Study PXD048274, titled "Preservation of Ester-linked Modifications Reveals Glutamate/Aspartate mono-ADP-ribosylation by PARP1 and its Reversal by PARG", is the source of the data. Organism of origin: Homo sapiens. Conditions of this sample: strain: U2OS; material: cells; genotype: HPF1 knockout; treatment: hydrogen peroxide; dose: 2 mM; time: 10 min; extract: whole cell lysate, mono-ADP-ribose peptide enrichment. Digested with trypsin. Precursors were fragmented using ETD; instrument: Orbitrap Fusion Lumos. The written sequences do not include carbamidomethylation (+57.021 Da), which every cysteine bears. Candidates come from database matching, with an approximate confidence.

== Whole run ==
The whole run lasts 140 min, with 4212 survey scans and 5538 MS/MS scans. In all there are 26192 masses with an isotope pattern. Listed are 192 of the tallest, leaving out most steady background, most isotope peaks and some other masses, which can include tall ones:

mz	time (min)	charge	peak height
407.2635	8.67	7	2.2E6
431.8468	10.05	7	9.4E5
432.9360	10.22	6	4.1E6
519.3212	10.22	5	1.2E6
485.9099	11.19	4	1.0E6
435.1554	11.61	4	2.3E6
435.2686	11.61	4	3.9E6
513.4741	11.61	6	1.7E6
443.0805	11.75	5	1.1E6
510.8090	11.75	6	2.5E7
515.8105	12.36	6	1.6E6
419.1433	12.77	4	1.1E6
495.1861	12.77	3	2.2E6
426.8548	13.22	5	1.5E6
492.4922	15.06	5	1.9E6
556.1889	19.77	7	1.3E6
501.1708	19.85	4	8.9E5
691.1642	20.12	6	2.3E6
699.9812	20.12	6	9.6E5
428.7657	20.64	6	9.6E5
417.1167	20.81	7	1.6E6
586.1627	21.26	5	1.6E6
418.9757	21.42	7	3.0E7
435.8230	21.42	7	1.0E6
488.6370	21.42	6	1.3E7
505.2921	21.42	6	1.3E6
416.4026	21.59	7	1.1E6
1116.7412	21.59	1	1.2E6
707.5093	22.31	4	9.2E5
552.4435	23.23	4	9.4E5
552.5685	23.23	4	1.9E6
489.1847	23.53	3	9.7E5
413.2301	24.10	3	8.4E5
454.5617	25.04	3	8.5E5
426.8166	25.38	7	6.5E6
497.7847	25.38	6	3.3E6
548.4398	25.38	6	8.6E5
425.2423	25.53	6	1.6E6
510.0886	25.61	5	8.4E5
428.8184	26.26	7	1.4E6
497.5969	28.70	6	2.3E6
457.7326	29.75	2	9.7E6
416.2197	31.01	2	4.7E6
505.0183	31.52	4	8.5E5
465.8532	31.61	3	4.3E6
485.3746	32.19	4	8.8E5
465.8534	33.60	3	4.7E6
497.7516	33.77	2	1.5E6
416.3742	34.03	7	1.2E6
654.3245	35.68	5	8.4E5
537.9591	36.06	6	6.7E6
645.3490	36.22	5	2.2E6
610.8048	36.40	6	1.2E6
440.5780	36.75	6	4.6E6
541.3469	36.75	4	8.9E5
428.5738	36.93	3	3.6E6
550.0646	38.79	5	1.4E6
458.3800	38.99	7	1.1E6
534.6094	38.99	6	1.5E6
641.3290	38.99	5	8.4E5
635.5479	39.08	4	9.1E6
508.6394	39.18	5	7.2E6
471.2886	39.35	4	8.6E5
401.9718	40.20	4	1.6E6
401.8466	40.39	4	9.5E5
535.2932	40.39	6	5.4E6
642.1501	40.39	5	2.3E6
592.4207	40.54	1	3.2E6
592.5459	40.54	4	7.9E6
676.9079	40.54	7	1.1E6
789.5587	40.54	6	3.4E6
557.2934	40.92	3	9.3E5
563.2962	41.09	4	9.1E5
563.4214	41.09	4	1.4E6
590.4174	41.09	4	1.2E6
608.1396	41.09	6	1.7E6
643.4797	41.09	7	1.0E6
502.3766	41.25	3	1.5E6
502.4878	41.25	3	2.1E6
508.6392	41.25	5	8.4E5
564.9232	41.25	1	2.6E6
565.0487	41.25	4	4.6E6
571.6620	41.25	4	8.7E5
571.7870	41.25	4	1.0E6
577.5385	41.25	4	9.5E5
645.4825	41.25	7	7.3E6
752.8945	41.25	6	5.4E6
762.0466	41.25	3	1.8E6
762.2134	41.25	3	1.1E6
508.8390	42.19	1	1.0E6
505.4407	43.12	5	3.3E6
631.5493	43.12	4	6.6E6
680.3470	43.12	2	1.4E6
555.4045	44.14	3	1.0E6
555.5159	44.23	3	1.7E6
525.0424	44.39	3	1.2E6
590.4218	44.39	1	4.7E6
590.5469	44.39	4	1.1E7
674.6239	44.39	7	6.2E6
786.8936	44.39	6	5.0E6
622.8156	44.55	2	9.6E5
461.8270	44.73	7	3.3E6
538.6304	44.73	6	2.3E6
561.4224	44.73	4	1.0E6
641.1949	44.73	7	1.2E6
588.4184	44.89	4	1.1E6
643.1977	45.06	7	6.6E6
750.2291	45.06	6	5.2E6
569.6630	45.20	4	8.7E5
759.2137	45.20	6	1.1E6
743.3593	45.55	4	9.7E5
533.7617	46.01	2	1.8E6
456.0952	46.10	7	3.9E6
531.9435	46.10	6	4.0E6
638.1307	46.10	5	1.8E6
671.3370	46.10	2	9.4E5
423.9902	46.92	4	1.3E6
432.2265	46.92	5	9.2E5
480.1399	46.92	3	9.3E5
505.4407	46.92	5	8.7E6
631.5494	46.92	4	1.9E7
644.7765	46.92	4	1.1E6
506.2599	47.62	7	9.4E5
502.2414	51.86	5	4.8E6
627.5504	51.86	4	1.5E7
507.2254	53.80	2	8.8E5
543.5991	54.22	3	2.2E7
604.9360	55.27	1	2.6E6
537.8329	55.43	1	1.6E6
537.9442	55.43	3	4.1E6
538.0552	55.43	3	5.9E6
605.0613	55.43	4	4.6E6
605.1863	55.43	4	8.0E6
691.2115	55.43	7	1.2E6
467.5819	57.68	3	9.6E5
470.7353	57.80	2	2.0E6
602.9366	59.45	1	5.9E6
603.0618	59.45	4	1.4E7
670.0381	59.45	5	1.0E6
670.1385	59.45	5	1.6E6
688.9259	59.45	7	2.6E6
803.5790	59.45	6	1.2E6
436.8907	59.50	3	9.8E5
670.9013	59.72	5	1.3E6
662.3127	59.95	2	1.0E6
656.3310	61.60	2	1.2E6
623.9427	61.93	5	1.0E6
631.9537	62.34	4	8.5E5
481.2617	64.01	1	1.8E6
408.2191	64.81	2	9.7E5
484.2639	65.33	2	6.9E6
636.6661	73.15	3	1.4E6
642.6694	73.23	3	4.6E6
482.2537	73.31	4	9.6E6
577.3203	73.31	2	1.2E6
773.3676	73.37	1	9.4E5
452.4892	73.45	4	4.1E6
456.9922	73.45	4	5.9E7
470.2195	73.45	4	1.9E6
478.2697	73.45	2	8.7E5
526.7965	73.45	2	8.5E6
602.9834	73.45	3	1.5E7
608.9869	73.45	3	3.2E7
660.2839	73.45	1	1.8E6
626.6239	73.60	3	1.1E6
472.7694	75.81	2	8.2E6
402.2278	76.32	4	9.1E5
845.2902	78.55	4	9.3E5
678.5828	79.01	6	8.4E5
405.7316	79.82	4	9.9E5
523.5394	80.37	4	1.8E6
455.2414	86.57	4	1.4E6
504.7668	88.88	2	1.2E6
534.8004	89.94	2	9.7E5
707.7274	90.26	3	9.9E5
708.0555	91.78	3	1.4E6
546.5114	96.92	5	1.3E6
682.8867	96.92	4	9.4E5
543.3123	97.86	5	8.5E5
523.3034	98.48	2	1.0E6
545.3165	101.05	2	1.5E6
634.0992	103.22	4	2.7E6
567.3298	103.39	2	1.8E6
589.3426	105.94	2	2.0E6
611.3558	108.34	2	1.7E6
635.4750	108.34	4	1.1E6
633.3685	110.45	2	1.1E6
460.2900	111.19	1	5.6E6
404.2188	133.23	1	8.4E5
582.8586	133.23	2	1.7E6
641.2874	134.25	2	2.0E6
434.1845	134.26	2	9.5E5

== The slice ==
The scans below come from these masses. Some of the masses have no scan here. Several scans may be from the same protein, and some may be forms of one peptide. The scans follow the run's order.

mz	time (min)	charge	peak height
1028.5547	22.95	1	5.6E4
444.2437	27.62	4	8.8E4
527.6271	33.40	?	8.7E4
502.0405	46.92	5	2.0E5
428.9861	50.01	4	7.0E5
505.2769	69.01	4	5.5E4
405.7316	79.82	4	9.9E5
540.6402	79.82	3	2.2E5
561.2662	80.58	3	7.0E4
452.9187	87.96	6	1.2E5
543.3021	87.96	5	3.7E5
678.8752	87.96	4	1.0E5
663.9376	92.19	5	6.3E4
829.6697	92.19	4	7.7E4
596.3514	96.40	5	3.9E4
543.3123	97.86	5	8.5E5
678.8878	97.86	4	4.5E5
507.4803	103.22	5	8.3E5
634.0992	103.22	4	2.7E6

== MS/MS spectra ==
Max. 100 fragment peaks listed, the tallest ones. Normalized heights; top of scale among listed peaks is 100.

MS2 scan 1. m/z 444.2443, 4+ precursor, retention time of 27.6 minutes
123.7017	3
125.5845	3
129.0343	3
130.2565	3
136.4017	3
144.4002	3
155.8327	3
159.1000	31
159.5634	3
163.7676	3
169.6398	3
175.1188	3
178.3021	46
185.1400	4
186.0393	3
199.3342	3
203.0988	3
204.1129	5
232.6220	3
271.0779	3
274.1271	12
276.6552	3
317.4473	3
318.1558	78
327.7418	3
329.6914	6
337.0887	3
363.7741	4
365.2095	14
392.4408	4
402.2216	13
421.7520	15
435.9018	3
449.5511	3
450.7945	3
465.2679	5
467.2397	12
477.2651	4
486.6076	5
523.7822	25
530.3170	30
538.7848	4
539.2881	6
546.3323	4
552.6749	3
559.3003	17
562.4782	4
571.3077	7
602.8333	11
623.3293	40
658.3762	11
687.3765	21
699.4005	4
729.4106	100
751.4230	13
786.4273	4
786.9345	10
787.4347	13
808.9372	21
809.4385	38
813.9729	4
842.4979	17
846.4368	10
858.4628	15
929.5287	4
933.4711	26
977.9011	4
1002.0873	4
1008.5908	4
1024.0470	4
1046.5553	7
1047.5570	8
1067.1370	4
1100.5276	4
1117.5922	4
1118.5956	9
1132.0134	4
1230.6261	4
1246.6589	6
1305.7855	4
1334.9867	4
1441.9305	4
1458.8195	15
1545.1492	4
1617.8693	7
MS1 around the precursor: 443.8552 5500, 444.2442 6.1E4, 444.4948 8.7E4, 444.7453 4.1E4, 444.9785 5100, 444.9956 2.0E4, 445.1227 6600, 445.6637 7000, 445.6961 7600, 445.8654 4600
Proposed sequence: WNRPKM[Oxidation]SLAQKKDR, probability 99%
Protein: Large ribosomal subunit protein uL18 (RPL5, P46777)
Annotated peaks:
ion	m/z
z1	159.1000
y1	175.1188
c1	204.1129
z2	274.1271
c2	318.1558
z5++	329.6914
z6++	365.2095
z3	402.2216
z7++	421.7520
z8++	465.2679
c7++	467.2397
z12+++	486.6076
c8++	523.7822
z4	530.3170
z9++	538.7848
y4	546.3323
c9++	559.3003
c4	571.3077
z10++	602.8333
c10++	623.3293
z5	658.3762
c11++	687.3765
c5	699.4005
z6	729.4106
c12++	751.4230
z13++	786.4273
c13++	808.9372
c13++ isotope	809.4385
z7	842.4979
c6	846.4368
z8	929.5287
c7	933.4711
c8	1046.5553
c8 isotope	1047.5570
c9	1117.5922
z12+H	1458.8195

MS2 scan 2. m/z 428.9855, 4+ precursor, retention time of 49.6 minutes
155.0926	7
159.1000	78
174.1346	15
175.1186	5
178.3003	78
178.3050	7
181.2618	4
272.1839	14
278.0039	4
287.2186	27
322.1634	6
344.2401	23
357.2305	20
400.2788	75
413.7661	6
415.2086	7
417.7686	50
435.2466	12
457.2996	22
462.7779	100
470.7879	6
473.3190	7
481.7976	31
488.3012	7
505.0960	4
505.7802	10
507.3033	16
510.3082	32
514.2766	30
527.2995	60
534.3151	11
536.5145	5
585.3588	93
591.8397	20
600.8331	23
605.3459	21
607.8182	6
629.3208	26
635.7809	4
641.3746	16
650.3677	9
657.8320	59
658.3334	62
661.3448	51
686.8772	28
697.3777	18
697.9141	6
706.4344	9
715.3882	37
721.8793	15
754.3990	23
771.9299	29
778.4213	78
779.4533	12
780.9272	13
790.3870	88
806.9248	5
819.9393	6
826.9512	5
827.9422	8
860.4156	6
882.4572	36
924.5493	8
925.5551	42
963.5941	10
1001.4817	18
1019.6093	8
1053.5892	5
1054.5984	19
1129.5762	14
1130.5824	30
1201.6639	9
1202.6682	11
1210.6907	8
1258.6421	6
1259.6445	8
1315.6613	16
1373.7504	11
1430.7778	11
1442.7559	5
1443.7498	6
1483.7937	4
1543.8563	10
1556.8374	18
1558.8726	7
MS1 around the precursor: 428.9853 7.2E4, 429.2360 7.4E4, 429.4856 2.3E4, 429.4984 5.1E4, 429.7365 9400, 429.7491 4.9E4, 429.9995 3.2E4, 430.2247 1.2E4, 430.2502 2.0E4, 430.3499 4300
Proposed sequence: HYPVFENPKQGKLR, probability 99%
Protein: Double-stranded RNA-specific adenosine deaminase (ADAR, P55265)
Annotated peaks:
ion	m/z
c1	155.0926
z1	159.1000
y1	175.1186
z2	272.1839
z6++	357.2305
z3	400.2788
c3	415.2086
z4	457.2996
z8++	462.7779
y4	473.3190
c4	514.2766
z9++	527.2995
z5	585.3588
z10++	600.8331
c10++	629.3208
z11++	650.3677
c11++	657.8320
c11++ isotope	658.3334
c5	661.3448
c12++	721.8793
c13++	778.4213
c6	790.3870
z8	924.5493
z8+H	925.5551
c8	1001.4817
z9	1053.5892
z9+H	1054.5984
c9	1129.5762
z10+H	1201.6639
z10+H isotope	1202.6682
c12	1442.7559
c12 isotope	1443.7498

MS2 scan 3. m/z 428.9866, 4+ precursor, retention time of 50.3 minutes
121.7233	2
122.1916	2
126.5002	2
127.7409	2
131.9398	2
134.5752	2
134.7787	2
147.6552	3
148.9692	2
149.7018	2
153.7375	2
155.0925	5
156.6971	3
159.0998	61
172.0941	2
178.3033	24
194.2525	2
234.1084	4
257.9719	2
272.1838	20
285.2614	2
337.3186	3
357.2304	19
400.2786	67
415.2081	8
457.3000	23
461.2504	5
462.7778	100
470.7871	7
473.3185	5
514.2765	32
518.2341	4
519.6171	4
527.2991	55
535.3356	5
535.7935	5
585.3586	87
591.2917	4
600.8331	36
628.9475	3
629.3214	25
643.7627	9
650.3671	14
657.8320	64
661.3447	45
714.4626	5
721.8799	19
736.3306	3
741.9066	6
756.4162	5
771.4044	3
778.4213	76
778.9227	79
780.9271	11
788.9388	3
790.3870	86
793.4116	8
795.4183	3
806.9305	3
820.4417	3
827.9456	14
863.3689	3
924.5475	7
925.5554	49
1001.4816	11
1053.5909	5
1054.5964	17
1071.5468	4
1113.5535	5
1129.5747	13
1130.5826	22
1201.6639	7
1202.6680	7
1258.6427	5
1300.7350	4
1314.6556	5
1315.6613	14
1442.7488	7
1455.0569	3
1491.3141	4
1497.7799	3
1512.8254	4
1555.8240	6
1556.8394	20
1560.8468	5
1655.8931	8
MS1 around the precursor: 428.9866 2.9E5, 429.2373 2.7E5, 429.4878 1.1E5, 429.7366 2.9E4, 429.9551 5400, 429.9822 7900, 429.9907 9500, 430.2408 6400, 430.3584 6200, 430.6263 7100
The same precursor as scan 2. Shared peaks include scan 2's z5, z6++, z8, z8++, z9, z9++, z10++ and z11++.
Proposed sequence: HYPVFENPKQGKLR, probability 99%
Protein: Double-stranded RNA-specific adenosine deaminase (ADAR, P55265)
Annotated peaks:
ion	m/z
c1	155.0925
z1	159.0998
z2	272.1838
z6++	357.2304
z3	400.2786
c3	415.2081
z4	457.3000
z8++	462.7778
y4	473.3185
c4	514.2765
z9++	527.2991
z5	585.3586
z10++	600.8331
c10++	629.3214
z11++	650.3671
c11++	657.8320
c5	661.3447
z6+H	714.4626
c12++	721.8799
c13++	778.4213
c13++ isotope	778.9227
c6	790.3870
z8	924.5475
z8+H	925.5554
c8	1001.4816
z9	1053.5909
z9+H	1054.5964
c9	1129.5747
z10+H	1201.6639
z10+H isotope	1202.6680
z11+H	1300.7350
c11	1314.6556
c12	1442.7488
c13	1555.8240
z13+H	1560.8468

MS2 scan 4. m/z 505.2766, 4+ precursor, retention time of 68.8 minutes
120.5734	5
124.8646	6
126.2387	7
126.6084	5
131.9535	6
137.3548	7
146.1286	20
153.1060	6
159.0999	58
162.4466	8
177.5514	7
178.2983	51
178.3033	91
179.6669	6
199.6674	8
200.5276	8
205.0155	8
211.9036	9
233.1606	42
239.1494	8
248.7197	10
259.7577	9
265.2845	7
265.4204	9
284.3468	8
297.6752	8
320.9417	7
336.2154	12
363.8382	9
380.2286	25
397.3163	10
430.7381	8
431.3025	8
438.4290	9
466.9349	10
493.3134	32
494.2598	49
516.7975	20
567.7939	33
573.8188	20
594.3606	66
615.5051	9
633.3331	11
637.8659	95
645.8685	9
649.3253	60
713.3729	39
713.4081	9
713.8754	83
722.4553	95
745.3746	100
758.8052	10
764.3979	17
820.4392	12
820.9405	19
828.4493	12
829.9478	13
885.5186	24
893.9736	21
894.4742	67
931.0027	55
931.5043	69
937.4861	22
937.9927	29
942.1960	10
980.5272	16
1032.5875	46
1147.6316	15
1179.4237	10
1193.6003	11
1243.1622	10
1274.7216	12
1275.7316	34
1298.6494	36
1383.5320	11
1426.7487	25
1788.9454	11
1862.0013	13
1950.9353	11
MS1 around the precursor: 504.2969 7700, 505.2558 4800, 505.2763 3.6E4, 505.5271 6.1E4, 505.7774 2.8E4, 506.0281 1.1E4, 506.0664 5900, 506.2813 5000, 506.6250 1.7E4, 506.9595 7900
Proposed sequence: KSFLTKYFNKQPYPTR, probability 99%
Protein: Activity-dependent neuroprotector homeobox protein (ADNP, Q9H2P0)
Annotated peaks:
ion	m/z
c1	146.1286
z1	159.0999
c2	233.1606
c3	380.2286
c4	493.3134
z8++	494.2598
c8++	516.7975
z9++	567.7939
c9++	573.8188
c5	594.3606
y5	633.3331
c10++	637.8659
z10++	649.3253
z11++	713.3729
c6	722.4553
z6	745.3746
z13++	820.4392
z13++ isotope	820.9405
c7	885.5186
z14++	893.9736
c15++	931.0027
c15++ isotope	931.5043
z15++	937.4861
z15++ isotope	937.9927
c8	1032.5875
c10	1274.7216
z10+H	1298.6494
z11+H	1426.7487

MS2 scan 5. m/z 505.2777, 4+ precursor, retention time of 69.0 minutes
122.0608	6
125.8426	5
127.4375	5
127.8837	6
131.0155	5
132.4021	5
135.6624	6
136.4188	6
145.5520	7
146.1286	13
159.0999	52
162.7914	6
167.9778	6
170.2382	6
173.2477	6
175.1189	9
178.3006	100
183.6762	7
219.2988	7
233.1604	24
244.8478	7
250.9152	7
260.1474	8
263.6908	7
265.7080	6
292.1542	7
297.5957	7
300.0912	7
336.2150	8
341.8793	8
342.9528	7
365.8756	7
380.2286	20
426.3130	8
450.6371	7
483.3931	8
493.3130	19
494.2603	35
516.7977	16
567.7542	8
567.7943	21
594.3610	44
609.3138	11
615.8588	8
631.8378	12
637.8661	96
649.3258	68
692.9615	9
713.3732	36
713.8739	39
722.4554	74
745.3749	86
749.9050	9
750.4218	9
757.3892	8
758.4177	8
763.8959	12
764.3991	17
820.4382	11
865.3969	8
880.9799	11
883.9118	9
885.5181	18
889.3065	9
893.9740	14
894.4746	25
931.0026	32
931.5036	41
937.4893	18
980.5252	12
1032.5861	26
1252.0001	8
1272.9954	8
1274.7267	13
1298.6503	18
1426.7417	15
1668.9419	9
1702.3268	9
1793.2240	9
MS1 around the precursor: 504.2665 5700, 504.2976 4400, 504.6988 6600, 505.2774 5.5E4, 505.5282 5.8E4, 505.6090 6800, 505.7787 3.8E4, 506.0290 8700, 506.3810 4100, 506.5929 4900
Same precursor as scan 4 and at about the same time. The peaks in common include scan 4's z6, z8++, z9++, z10++, z11++, z13++, z14++ and z15++.
Proposed sequence: KSFLTKYFNKQPYPTR, probability 99%
Protein: Activity-dependent neuroprotector homeobox protein (ADNP, Q9H2P0)
Annotated peaks:
ion	m/z
c1	146.1286
z1	159.0999
y1	175.1189
c2	233.1604
z2	260.1474
c3	380.2286
c4	493.3130
z8++	494.2603
c8++	516.7977
z9++	567.7943
c5	594.3610
c10++	637.8661
z10++	649.3258
z11++	713.3732
z11++ isotope	713.8739
c6	722.4554
z6	745.3749
c12++	750.4218
z12++	763.8959
z12++ isotope	764.3991
z13++	820.4382
c7	885.5181
z14++	893.9740
z14++ isotope	894.4746
c15++	931.0026
c15++ isotope	931.5036
z15++	937.4893
c8	1032.5861
c10	1274.7267
z10+H	1298.6503
z11+H	1426.7417

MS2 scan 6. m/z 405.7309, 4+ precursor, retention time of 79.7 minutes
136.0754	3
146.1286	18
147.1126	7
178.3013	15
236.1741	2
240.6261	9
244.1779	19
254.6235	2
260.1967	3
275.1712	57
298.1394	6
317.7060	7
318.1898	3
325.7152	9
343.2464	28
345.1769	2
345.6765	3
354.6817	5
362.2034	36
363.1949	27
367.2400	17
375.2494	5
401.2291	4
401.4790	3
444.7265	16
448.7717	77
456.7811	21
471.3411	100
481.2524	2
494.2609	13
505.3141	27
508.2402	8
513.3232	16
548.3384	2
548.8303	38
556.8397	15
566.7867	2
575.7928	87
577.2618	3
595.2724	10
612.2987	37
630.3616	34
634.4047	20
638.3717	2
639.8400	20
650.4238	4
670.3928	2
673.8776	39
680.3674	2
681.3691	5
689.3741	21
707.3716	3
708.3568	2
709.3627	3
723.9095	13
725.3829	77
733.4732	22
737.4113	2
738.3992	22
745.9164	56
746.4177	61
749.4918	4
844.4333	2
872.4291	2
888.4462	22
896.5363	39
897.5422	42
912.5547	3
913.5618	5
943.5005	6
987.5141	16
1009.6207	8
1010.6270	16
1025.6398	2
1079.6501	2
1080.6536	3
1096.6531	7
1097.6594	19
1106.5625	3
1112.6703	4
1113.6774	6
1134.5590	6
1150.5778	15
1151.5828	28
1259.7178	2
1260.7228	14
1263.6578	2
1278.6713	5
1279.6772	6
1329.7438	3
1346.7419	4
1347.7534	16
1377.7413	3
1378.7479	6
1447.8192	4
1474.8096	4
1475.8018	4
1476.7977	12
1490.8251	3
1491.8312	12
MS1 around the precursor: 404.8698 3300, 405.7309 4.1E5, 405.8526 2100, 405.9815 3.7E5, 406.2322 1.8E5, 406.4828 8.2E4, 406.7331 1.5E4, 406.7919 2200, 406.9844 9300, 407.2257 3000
Proposed sequence: KESYSIYVYKVLK, probability 99%
Protein: Histone H2B type 1-J (H2BC11, P06899) (or a close relative)
Annotated peaks:
ion	m/z
c1	146.1286
y1	147.1126
z4++	236.1741
z2	244.1779
y2	260.1967
c2	275.1712
z5++	317.7060
z3	343.2464
c3	362.2034
c6++	363.1949
z6++	367.2400
c7++	444.7265
z7++	448.7717
z4	471.3411
c8++	494.2609
z8++	505.3141
z9++	548.8303
c9++	575.7928
c5	612.2987
z10++	630.3616
z5	634.4047
c10++	639.8400
y5	650.4238
z11++	673.8776
c11++	689.3741
c6	725.3829
z6	733.4732
z12++	738.3992
c12++	745.9164
c12++ isotope	746.4177
y6	749.4918
c7	888.4462
z7	896.5363
z7+H	897.5422
y7	912.5547
c8	987.5141
z8	1009.6207
z8+H	1010.6270
y8	1025.6398
z9	1096.6531
z9+H	1097.6594
y9	1112.6703
c9	1150.5778
z10	1259.7178
z10+H	1260.7228
c10	1278.6713
c10 isotope	1279.6772
z11	1346.7419
z11+H	1347.7534
c11	1377.7413
z12	1475.8018
z12+H	1476.7977
c12	1490.8251

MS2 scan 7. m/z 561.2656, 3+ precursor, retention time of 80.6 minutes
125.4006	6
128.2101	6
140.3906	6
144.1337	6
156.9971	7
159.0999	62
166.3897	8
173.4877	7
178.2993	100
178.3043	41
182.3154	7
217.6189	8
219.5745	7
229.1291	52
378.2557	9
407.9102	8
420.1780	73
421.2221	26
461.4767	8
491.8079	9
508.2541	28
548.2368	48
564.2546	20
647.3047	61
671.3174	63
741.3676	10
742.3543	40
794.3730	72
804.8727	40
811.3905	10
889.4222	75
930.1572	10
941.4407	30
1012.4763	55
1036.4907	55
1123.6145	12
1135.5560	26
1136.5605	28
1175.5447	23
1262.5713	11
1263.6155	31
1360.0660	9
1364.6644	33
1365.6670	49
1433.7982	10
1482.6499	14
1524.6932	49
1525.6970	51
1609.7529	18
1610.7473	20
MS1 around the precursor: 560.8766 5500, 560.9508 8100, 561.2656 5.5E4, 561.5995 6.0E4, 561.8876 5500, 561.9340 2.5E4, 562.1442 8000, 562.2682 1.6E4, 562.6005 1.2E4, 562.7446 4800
Proposed sequence: GKMSSYAFFVQTCR, probability 99%
Protein: High mobility group protein B1 (HMGB1, P09429) (or a close relative)
Annotated peaks:
ion	m/z
z1	159.0999
z3	420.1780
c4	421.2221
c5	508.2541
z4	548.2368
y4	564.2546
z5	647.3047
c6	671.3174
c7	742.3543
z6	794.3730
z13++	804.8727
c8	889.4222
z7	941.4407
z8	1012.4763
c9	1036.4907
c10	1135.5560
c10 isotope	1136.5605
z9	1175.5447
z10	1262.5713
c11	1263.6155
c12	1364.6644
c12 isotope	1365.6670
c13	1524.6932
c13 isotope	1525.6970
z13+H	1609.7529
z13+H isotope	1610.7473

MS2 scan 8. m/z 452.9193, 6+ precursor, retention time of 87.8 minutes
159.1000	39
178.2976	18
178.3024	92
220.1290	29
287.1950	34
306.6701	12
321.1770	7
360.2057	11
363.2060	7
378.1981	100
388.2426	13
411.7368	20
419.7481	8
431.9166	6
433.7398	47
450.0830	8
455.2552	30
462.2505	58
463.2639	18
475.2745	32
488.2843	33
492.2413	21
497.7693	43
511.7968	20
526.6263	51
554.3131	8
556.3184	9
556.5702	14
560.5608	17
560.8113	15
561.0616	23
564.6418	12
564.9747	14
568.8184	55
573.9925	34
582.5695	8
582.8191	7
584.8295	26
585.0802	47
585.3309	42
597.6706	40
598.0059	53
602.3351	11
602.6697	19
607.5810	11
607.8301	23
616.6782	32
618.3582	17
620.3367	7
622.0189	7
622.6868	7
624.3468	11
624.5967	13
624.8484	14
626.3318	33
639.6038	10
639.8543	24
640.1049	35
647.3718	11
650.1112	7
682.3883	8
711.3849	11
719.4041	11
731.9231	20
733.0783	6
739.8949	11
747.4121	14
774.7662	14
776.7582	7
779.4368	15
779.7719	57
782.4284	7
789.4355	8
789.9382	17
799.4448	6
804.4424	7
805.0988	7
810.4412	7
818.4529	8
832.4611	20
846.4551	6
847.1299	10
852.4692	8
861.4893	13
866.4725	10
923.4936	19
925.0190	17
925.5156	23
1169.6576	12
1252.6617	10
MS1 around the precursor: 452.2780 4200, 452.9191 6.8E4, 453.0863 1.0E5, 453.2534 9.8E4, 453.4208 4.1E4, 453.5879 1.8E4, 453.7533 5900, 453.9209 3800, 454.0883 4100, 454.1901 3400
Proposed sequence: TTTGNKVFGALKGAVDGGLSIPHSTKR, probability 99%
Protein: Large ribosomal subunit protein uL18 (RPL5, P46777)
Annotated peaks:
ion	m/z
z1	159.1000
c2	220.1290
z2	287.1950
z5++	306.6701
c3	321.1770
c7++	360.2057
c4	378.1981
z3	388.2426
z7++	411.7368
c8++	433.7398
z8++	455.2552
c9++	462.2505
z4	475.2745
c15+++	488.2843
c5	492.2413
c10++	497.7693
z9++	511.7968
c16+++	526.6263
c11++	554.3131
c18+++	564.6418
c18+++ isotope	564.9747
z11++	568.8184
z17+++	573.9925
z18+++	597.6706
z18+++ isotope	598.0059
c19+++	602.3351
c19+++ isotope	602.6697
z19+++	616.6782
c12++	618.3582
c6	620.3367
z12++	626.3318
c14++	682.3883
z14++	711.3849
c7	719.4041
c15++	731.9231
z15++	739.8949
z23+++	779.4368
c16++	789.4355
c18++	846.4551
c26+++	852.4692
c8	866.4725
c9	923.4936
y8	925.5156
z12+H	1252.6617

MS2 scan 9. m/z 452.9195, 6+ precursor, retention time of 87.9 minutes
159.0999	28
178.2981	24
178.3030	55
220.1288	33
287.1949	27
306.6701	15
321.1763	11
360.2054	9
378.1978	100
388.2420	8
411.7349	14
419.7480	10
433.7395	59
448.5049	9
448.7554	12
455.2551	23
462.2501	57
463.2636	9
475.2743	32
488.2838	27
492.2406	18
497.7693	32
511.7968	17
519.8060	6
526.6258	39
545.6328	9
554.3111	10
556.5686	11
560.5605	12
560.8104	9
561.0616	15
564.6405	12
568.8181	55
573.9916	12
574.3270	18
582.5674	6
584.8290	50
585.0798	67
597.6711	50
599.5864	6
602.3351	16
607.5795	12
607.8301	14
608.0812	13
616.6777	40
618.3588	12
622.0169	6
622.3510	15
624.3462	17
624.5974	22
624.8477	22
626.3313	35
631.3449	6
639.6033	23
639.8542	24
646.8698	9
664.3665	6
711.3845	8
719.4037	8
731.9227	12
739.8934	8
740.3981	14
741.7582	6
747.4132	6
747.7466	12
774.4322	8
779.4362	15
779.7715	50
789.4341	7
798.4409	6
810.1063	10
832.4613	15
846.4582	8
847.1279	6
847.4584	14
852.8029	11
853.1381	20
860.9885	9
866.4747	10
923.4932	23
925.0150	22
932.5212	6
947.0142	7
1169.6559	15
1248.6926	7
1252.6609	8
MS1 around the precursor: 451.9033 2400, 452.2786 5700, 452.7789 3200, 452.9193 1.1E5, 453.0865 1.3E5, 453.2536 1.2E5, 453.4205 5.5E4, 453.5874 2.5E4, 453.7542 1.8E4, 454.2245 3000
The same precursor as scan 8 and at about the same time. Recurring here: that scan's z11++, z12++, z14++, z15++, z17+++, z18+++, z19+++ and z23+++.
Proposed sequence: TTTGNKVFGALKGAVDGGLSIPHSTKR, probability 99%
Protein: Large ribosomal subunit protein uL18 (RPL5, P46777)
Annotated peaks:
ion	m/z
z1	159.0999
c2	220.1288
z2	287.1949
z5++	306.6701
c3	321.1763
c7++	360.2054
c4	378.1978
z3	388.2420
z7++	411.7349
c8++	433.7395
z8++	455.2551
c9++	462.2501
z4	475.2743
c15+++	488.2838
c5	492.2406
c10++	497.7693
z9++	511.7968
c16+++	526.6258
c17+++	545.6328
c11++	554.3111
c18+++	564.6405
z11++	568.8181
z17+++	573.9916
z17+++ isotope	574.3270
z18+++	597.6711
c19+++	602.3351
z19+++	616.6777
c12++	618.3588
z12++	626.3313
c20+++	631.3449
c13++	646.8698
z14++	711.3845
c7	719.4037
c15++	731.9227
z15++	739.8934
z15++ isotope	740.3981
z23+++	779.4362
c16++	789.4341
z24+++	798.4409
c18++	846.4582
c8	866.4747
c9	923.4932
z12+H	1252.6609

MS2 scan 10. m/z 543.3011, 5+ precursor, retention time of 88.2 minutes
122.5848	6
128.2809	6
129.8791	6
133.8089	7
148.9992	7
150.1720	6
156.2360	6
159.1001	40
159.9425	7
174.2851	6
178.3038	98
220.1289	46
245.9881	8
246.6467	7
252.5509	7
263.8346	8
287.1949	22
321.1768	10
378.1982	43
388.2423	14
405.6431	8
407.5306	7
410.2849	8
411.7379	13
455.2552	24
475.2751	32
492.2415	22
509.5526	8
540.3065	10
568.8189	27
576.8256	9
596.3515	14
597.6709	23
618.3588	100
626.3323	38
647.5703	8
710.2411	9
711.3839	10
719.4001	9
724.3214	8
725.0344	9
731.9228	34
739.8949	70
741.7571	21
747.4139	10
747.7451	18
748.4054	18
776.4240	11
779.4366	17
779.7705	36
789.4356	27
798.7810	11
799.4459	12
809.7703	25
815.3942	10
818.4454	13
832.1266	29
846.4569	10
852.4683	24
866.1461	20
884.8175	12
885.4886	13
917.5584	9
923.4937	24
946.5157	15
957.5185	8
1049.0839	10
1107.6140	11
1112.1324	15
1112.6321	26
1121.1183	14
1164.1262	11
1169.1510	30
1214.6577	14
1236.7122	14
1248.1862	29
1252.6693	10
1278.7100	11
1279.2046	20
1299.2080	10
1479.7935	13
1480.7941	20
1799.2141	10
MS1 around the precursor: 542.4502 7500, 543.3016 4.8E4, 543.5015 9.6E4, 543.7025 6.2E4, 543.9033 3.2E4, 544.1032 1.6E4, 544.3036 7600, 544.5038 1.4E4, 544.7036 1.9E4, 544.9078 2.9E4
The same neutral mass as scan 8, at another charge and at about the same time. Recurring here: that scan's z7++, z8++, z11++, z12++, z14++, z15++, z18+++ and z23+++.
Proposed sequence: TTTGNKVFGALKGAVDGGLSIPHSTKR, probability 99%
Protein: Large ribosomal subunit protein uL18 (RPL5, P46777)
Annotated peaks:
ion	m/z
z1	159.1001
c2	220.1289
z2	287.1949
c3	321.1768
c4	378.1982
z3	388.2423
z7++	411.7379
z8++	455.2552
z4	475.2751
c5	492.2415
z10++	540.3065
z11++	568.8189
z18+++	597.6709
c12++	618.3588
z12++	626.3323
z14++	711.3839
c7	719.4001
c15++	731.9228
z15++	739.8949
z23+++	779.4366
z23+++ isotope	779.7705
c16++	789.4356
c25+++	809.7703
z25+++	832.1266
c18++	846.4569
c26+++	852.4683
c9	923.4937
c20++	946.5157
c11	1107.6140
z12+H	1252.6693
z15+H	1479.7935
z15+H isotope	1480.7941

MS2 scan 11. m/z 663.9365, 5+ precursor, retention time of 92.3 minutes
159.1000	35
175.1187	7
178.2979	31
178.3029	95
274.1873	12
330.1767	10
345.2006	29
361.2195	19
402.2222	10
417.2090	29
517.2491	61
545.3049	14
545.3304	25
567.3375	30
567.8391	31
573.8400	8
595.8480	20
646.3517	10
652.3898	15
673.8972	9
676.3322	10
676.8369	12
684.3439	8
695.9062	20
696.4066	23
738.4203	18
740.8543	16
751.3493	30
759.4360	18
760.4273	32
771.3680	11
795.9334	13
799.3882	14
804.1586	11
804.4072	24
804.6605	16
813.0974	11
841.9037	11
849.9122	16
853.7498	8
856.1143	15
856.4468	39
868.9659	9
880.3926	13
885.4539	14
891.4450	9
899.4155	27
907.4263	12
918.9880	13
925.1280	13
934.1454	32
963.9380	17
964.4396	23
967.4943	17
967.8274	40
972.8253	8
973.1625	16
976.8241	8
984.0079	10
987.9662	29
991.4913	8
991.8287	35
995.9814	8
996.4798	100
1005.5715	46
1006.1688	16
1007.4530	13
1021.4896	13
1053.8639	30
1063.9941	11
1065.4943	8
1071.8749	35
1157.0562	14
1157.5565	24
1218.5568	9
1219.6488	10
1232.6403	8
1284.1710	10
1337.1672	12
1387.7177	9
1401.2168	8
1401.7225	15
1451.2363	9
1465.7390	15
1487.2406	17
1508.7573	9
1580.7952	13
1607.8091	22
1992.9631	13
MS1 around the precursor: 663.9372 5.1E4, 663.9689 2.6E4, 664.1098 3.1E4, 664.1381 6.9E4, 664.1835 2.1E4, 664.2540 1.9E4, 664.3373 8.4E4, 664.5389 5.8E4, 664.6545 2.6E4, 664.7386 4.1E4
Proposed sequence: SQPSKTLFVKGLSEDTTEETLKESFDGSVR, probability 99%
Protein: Nucleolin (NCL, P19338)
Annotated peaks:
ion	m/z
z1	159.1000
y1	175.1187
y2	274.1873
c3	330.1767
z3	345.2006
y3	361.2195
z4	402.2222
c4	417.2090
z5	517.2491
c5	545.3049
c10++	567.3375
c10++ isotope	567.8391
c11++	595.8480
c6	646.3517
c12++	652.3898
z12++	676.3322
z12++ isotope	676.8369
c13++	695.9062
c13++ isotope	696.4066
z13++	740.8543
z7	751.3493
c7	759.4360
c14++	760.4273
z21+++	771.3680
c22+++	813.0974
z15++	841.9037
c23+++	856.1143
c23+++ isotope	856.4468
z8	880.3926
z16++	899.4155
c17++	918.9880
c25+++	934.1454
z17++	963.9380
z17++ isotope	964.4396
z26+++	967.4943
z26+++ isotope	967.8274
c27+++	991.4913
c9	1005.5715
z18++	1007.4530
z19++	1063.9941

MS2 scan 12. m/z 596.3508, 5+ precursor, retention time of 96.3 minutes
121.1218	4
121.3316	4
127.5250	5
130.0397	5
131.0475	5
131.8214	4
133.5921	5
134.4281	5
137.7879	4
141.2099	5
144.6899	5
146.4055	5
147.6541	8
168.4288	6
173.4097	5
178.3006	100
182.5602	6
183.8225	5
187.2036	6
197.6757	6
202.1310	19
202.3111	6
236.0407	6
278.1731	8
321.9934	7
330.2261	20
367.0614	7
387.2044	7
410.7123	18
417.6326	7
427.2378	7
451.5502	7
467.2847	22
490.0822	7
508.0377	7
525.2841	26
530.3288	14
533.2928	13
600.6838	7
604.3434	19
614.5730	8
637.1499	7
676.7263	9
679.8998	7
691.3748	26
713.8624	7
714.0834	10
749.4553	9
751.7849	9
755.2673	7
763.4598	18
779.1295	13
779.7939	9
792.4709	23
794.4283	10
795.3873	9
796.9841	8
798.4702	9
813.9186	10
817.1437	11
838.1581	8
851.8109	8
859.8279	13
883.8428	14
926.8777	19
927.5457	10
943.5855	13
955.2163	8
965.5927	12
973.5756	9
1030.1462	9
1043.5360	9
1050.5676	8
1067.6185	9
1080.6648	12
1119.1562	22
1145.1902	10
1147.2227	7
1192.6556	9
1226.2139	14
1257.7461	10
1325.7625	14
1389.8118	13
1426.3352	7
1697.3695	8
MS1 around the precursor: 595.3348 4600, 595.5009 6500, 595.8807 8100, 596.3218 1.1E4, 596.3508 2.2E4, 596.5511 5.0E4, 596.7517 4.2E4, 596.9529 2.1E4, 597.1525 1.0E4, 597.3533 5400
Proposed sequence: VTIAQGGVLPNIQAVLLPKKTESHHKAK, probability 90%
Protein: Histone H2A type 1-B/E (H2AC4, P04908) (or a close relative)
Annotated peaks:
ion	m/z
z2	202.1310
z3	330.2261
z7++	410.7123
z4	467.2847
z9++	525.2841
c5	530.3288
z5	604.3434
z6	691.3748
c22+++	763.4598
z21+++	779.1295
c23+++	792.4709
z23+++	817.1437
c24+++	838.1581
z24+++	859.8279
c25+++	883.8428
c19++	965.5927
z9+H	1050.5676
c11	1067.6185

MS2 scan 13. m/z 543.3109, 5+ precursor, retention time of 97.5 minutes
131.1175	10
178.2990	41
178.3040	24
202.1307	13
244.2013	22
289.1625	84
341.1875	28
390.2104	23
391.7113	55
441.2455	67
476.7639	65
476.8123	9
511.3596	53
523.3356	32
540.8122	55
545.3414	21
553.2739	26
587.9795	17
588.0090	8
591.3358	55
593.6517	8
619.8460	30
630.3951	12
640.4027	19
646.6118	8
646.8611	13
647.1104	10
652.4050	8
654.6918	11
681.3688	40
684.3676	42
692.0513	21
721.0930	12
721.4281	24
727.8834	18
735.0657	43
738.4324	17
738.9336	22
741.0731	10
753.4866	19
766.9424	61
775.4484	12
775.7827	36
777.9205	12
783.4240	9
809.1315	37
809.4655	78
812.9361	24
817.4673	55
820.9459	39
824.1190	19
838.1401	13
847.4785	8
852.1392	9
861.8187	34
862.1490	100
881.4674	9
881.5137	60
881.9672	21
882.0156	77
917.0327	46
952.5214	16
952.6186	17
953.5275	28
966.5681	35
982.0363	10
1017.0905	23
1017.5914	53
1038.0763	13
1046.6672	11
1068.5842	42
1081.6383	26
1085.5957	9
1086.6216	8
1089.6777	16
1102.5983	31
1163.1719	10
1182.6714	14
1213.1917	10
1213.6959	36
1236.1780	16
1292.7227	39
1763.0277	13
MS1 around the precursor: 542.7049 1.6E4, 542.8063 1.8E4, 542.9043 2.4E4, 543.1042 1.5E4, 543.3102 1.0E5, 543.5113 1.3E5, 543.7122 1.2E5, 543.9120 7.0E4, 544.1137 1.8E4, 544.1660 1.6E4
Proposed sequence: LLLPGELAKHAVSEGTKAVTKYTSAK, probability 99%
Protein: Histone H2B type 1-J (H2BC11, P06899) (or a close relative)
Annotated peaks:
ion	m/z
c1	131.1175
z2	202.1307
c2	244.2013
z3	289.1625
z6++	341.1875
z4	390.2104
z7++	391.7113
z8++	441.2455
z9++	476.7639
c9++	476.8123
c5	511.3596
z10++	540.8122
c10++	545.3414
z5	553.2739
z17+++	587.9795
c17+++	588.0090
z11++	591.3358
z12++	619.8460
c12++	630.3951
c6	640.4027
z6	681.3688
z13++	684.3676
z20+++	692.0513
c21+++	721.0930
c21+++ isotope	721.4281
z14++	727.8834
z21+++	735.0657
c14++	738.4324
c14++ isotope	738.9336
c7	753.4866
c15++	766.9424
c22+++	775.4484
z7+H	783.4240
c23+++	809.1315
c23+++ isotope	809.4655
z16++	812.9361
c16++	817.4673
z24+++	824.1190
c24+++	838.1401
c25+++	861.8187
c25+++ isotope	862.1490
z17++	881.4674
c17++	881.5137
c17++ isotope	882.0156
c18++	917.0327
z9	952.5214
c9	952.6186
z9+H	953.5275
c19++	966.5681
c20++	1017.0905
c20++ isotope	1017.5914
c10	1089.6777
z11+H	1182.6714
c23++	1213.1917

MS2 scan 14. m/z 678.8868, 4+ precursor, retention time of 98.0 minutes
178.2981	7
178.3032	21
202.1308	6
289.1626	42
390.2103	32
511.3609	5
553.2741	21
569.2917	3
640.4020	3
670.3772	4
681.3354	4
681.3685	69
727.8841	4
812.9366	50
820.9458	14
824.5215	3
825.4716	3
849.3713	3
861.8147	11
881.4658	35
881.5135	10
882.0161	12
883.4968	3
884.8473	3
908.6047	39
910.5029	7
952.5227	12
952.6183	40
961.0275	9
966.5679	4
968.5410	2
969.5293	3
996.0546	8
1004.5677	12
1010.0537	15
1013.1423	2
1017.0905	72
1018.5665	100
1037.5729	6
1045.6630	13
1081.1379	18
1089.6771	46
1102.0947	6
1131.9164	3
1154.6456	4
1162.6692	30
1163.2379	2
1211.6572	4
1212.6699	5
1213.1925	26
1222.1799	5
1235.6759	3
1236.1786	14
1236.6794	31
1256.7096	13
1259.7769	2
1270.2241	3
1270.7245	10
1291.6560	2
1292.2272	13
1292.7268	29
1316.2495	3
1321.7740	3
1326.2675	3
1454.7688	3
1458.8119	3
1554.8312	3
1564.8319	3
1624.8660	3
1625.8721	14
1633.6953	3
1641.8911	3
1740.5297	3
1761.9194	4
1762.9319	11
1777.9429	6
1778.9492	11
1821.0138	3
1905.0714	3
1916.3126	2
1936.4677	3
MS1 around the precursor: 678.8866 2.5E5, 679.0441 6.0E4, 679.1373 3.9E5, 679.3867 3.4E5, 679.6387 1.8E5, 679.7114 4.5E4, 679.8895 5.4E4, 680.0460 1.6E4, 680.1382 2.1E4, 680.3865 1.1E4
The same neutral mass as scan 13, in a different charge state. Shared peaks include that scan's z3, z4, z5, z6, z9, z14++, z16++ and z17++.
Proposed sequence: LLLPGELAKHAVSEGTKAVTKYTSAK, probability 99%
Protein: Histone H2B type 1-J (H2BC11, P06899) (or a close relative)
Annotated peaks:
ion	m/z
z2	202.1308
z3	289.1626
z4	390.2103
c5	511.3609
z5	553.2741
y5	569.2917
c6	640.4020
z6	681.3685
z14++	727.8841
z16++	812.9366
c8	824.5215
c25+++	861.8147
z17++	881.4658
c17++	881.5135
c17++ isotope	882.0161
z9	952.5227
c9	952.6183
c19++	966.5679
y9	968.5410
c20++	1017.0905
z20++	1037.5729
c21++	1081.1379
c10	1089.6771
z21++	1102.0947
c22++	1162.6692
c23++	1213.1925
z24++	1235.6759
c24++	1256.7096
c12	1259.7769
c25++	1292.2272
c25++ isotope	1292.7268
z14	1454.7688
z15+H	1554.8312
z16	1624.8660
z16+H	1625.8721
z17	1761.9194
z17+H	1762.9319
y17	1777.9429
y17 isotope	1778.9492

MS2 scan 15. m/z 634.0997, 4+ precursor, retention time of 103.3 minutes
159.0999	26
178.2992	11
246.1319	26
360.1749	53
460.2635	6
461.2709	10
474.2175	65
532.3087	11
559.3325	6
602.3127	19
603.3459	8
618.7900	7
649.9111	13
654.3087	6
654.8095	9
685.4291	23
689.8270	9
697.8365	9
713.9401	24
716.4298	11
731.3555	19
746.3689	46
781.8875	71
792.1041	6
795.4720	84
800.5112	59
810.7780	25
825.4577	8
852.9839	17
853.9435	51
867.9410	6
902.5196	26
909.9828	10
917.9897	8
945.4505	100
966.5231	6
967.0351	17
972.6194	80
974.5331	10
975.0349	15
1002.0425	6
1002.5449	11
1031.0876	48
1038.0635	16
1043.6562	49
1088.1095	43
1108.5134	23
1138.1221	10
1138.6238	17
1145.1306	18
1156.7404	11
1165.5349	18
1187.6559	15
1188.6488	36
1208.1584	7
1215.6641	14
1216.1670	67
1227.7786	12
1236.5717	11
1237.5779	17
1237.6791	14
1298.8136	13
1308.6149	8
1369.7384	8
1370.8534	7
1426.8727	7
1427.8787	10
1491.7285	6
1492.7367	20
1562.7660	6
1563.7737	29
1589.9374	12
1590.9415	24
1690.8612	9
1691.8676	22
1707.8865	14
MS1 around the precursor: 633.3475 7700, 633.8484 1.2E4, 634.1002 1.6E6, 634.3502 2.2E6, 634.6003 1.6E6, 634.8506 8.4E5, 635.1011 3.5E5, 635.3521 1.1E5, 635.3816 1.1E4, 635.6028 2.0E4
Proposed sequence: SGVSLAALKKALAAAGYDVEKNNSR, probability 99%
Protein: Histone H1.2 (H1-2, P16403) (or a close relative)
Annotated peaks:
ion	m/z
z1	159.0999
z2	246.1319
z3	360.1749
c5-H	460.2635
c5	461.2709
z4	474.2175
c6	532.3087
z5	602.3127
c7	603.3459
z11++	618.7900
c14++	649.9111
z12++	654.3087
z12++ isotope	654.8095
c15++	685.4291
z13++	689.8270
c16++	713.9401
c8	716.4298
z6	731.3555
z14++	746.3689
z15++	781.8875
c17++	795.4720
z24+++	810.7780
c18++	852.9839
c19++	902.5196
z17++	909.9828
z8	945.4505
z18++	966.5231
c20++	967.0351
c10	972.6194
z19++	1002.0425
z19++ isotope	1002.5449
c21++	1031.0876
c11	1043.6562
c22++	1088.1095
z9	1108.5134
c23++	1145.1306
c12	1156.7404
z10	1165.5349
c24++	1188.6488
z24++	1215.6641
c13	1227.7786
z11	1236.5717
z11+H	1237.5779
c14	1298.8136
z12+H	1308.6149
c16	1426.8727
c16 isotope	1427.8787
z14	1491.7285
z14+H	1492.7367
z15	1562.7660
z15+H	1563.7737
c17	1589.9374
z16	1690.8612
z16+H	1691.8676

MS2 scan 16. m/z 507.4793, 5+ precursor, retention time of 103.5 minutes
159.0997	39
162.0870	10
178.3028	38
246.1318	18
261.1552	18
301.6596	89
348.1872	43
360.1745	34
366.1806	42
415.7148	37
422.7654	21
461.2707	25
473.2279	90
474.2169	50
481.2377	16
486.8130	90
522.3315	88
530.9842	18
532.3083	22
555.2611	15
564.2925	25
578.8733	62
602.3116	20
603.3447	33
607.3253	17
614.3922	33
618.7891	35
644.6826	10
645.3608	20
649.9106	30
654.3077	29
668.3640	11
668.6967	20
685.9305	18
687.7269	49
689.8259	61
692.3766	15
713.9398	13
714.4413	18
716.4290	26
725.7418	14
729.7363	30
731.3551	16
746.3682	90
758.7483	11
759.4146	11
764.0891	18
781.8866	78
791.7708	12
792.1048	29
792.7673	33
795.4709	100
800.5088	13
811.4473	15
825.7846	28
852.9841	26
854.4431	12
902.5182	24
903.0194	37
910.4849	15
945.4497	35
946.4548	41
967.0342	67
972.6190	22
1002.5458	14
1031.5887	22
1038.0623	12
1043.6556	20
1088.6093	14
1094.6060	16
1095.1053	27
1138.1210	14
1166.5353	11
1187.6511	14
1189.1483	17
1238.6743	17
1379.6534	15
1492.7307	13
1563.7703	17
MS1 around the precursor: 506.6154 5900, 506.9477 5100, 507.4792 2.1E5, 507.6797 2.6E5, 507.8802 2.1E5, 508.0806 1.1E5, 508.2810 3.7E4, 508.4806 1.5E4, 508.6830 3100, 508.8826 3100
Same neutral mass as scan 15, in a different charge state and at about the same time. Recurring here: that scan's z5, z6, z8, z11++, z12++, z13++, z14++ and z15++.
Proposed sequence: SGVSLAALKKALAAAGYDVEKNNSR, probability 99%
Protein: Histone H1.2 (H1-2, P16403) (or a close relative)
Annotated peaks:
ion	m/z
z1	159.0997
c2	162.0870
z2	246.1318
c3	261.1552
z5++	301.6596
c4	348.1872
z3	360.1745
z6++	366.1806
z7++	415.7148
c9++	422.7654
c5	461.2707
z8++	473.2279
z4	474.2169
c10++	486.8130
c11++	522.3315
c6	532.3083
z16+++	564.2925
c12++	578.8733
z5	602.3116
c7	603.3447
c13++	614.3922
z11++	618.7891
z18+++	644.6826
c14++	649.9106
z12++	654.3077
z19+++	668.3640
z19+++ isotope	668.6967
c21+++	687.7269
z13++	689.8259
c16++	713.9398
c16++ isotope	714.4413
c8	716.4290
c22+++	725.7418
z21+++	729.7363
z6	731.3551
z14++	746.3682
z22+++	758.7483
z15++	781.8866
z23+++	791.7708
z23+++ isotope	792.1048
c24+++	792.7673
c17++	795.4709
c18++	852.9841
c19++	902.5182
c19++ isotope	903.0194
z8	945.4497
z8+H	946.4548
c20++	967.0342
c10	972.6190
c11	1043.6556
z10+H	1166.5353
z13+H	1379.6534
z14+H	1492.7307
z15+H	1563.7703

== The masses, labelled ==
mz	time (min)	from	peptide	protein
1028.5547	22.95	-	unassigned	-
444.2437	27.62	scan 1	WNRPKM[Oxidation]SLAQKKDR	RPL5
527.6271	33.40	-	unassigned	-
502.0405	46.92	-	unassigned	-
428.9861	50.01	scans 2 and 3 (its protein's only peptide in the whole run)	HYPVFENPKQGKLR	ADAR (rests on one peptide)
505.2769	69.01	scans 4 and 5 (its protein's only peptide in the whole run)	KSFLTKYFNKQPYPTR	ADNP (rests on one peptide)
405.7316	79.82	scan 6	KESYSIYVYKVLK	H2BC11 (or a close relative)
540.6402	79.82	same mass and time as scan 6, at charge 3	KESYSIYVYKVLK	H2BC11 (or a close relative)
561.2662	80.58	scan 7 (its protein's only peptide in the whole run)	GKMSSYAFFVQTCR	HMGB1 (or a close relative) (rests on one peptide)
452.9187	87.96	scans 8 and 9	TTTGNKVFGALKGAVDGGLSIPHSTKR	RPL5
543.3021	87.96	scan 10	TTTGNKVFGALKGAVDGGLSIPHSTKR	RPL5
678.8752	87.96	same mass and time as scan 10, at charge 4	TTTGNKVFGALKGAVDGGLSIPHSTKR	RPL5
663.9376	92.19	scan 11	SQPSKTLFVKGLSEDTTEETLKESFDGSVR	NCL
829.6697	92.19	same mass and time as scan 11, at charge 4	SQPSKTLFVKGLSEDTTEETLKESFDGSVR	NCL
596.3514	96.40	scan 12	VTIAQGGVLPNIQAVLLPKKTESHHKAK	H2AC4 (or a close relative)
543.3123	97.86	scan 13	LLLPGELAKHAVSEGTKAVTKYTSAK	H2BC11 (or a close relative)
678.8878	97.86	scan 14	LLLPGELAKHAVSEGTKAVTKYTSAK	H2BC11 (or a close relative)
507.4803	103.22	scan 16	SGVSLAALKKALAAAGYDVEKNNSR	H1-2 (or a close relative)
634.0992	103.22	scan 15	SGVSLAALKKALAAAGYDVEKNNSR	H1-2 (or a close relative)

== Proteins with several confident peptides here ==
- Scans 1, 8, 9 and 10: 2 peptides of Large ribosomal subunit protein uL18 (RPL5, P46777). These scans cover residues 153-179 and 266-279 of its 297 residues.
- Scans 6, 13 and 14: 2 peptides of Histone H2B type 1-J (H2BC11, P06899). These scans cover residues 35-47 and 101-126 of its 126 residues. Each could also come from a close relative.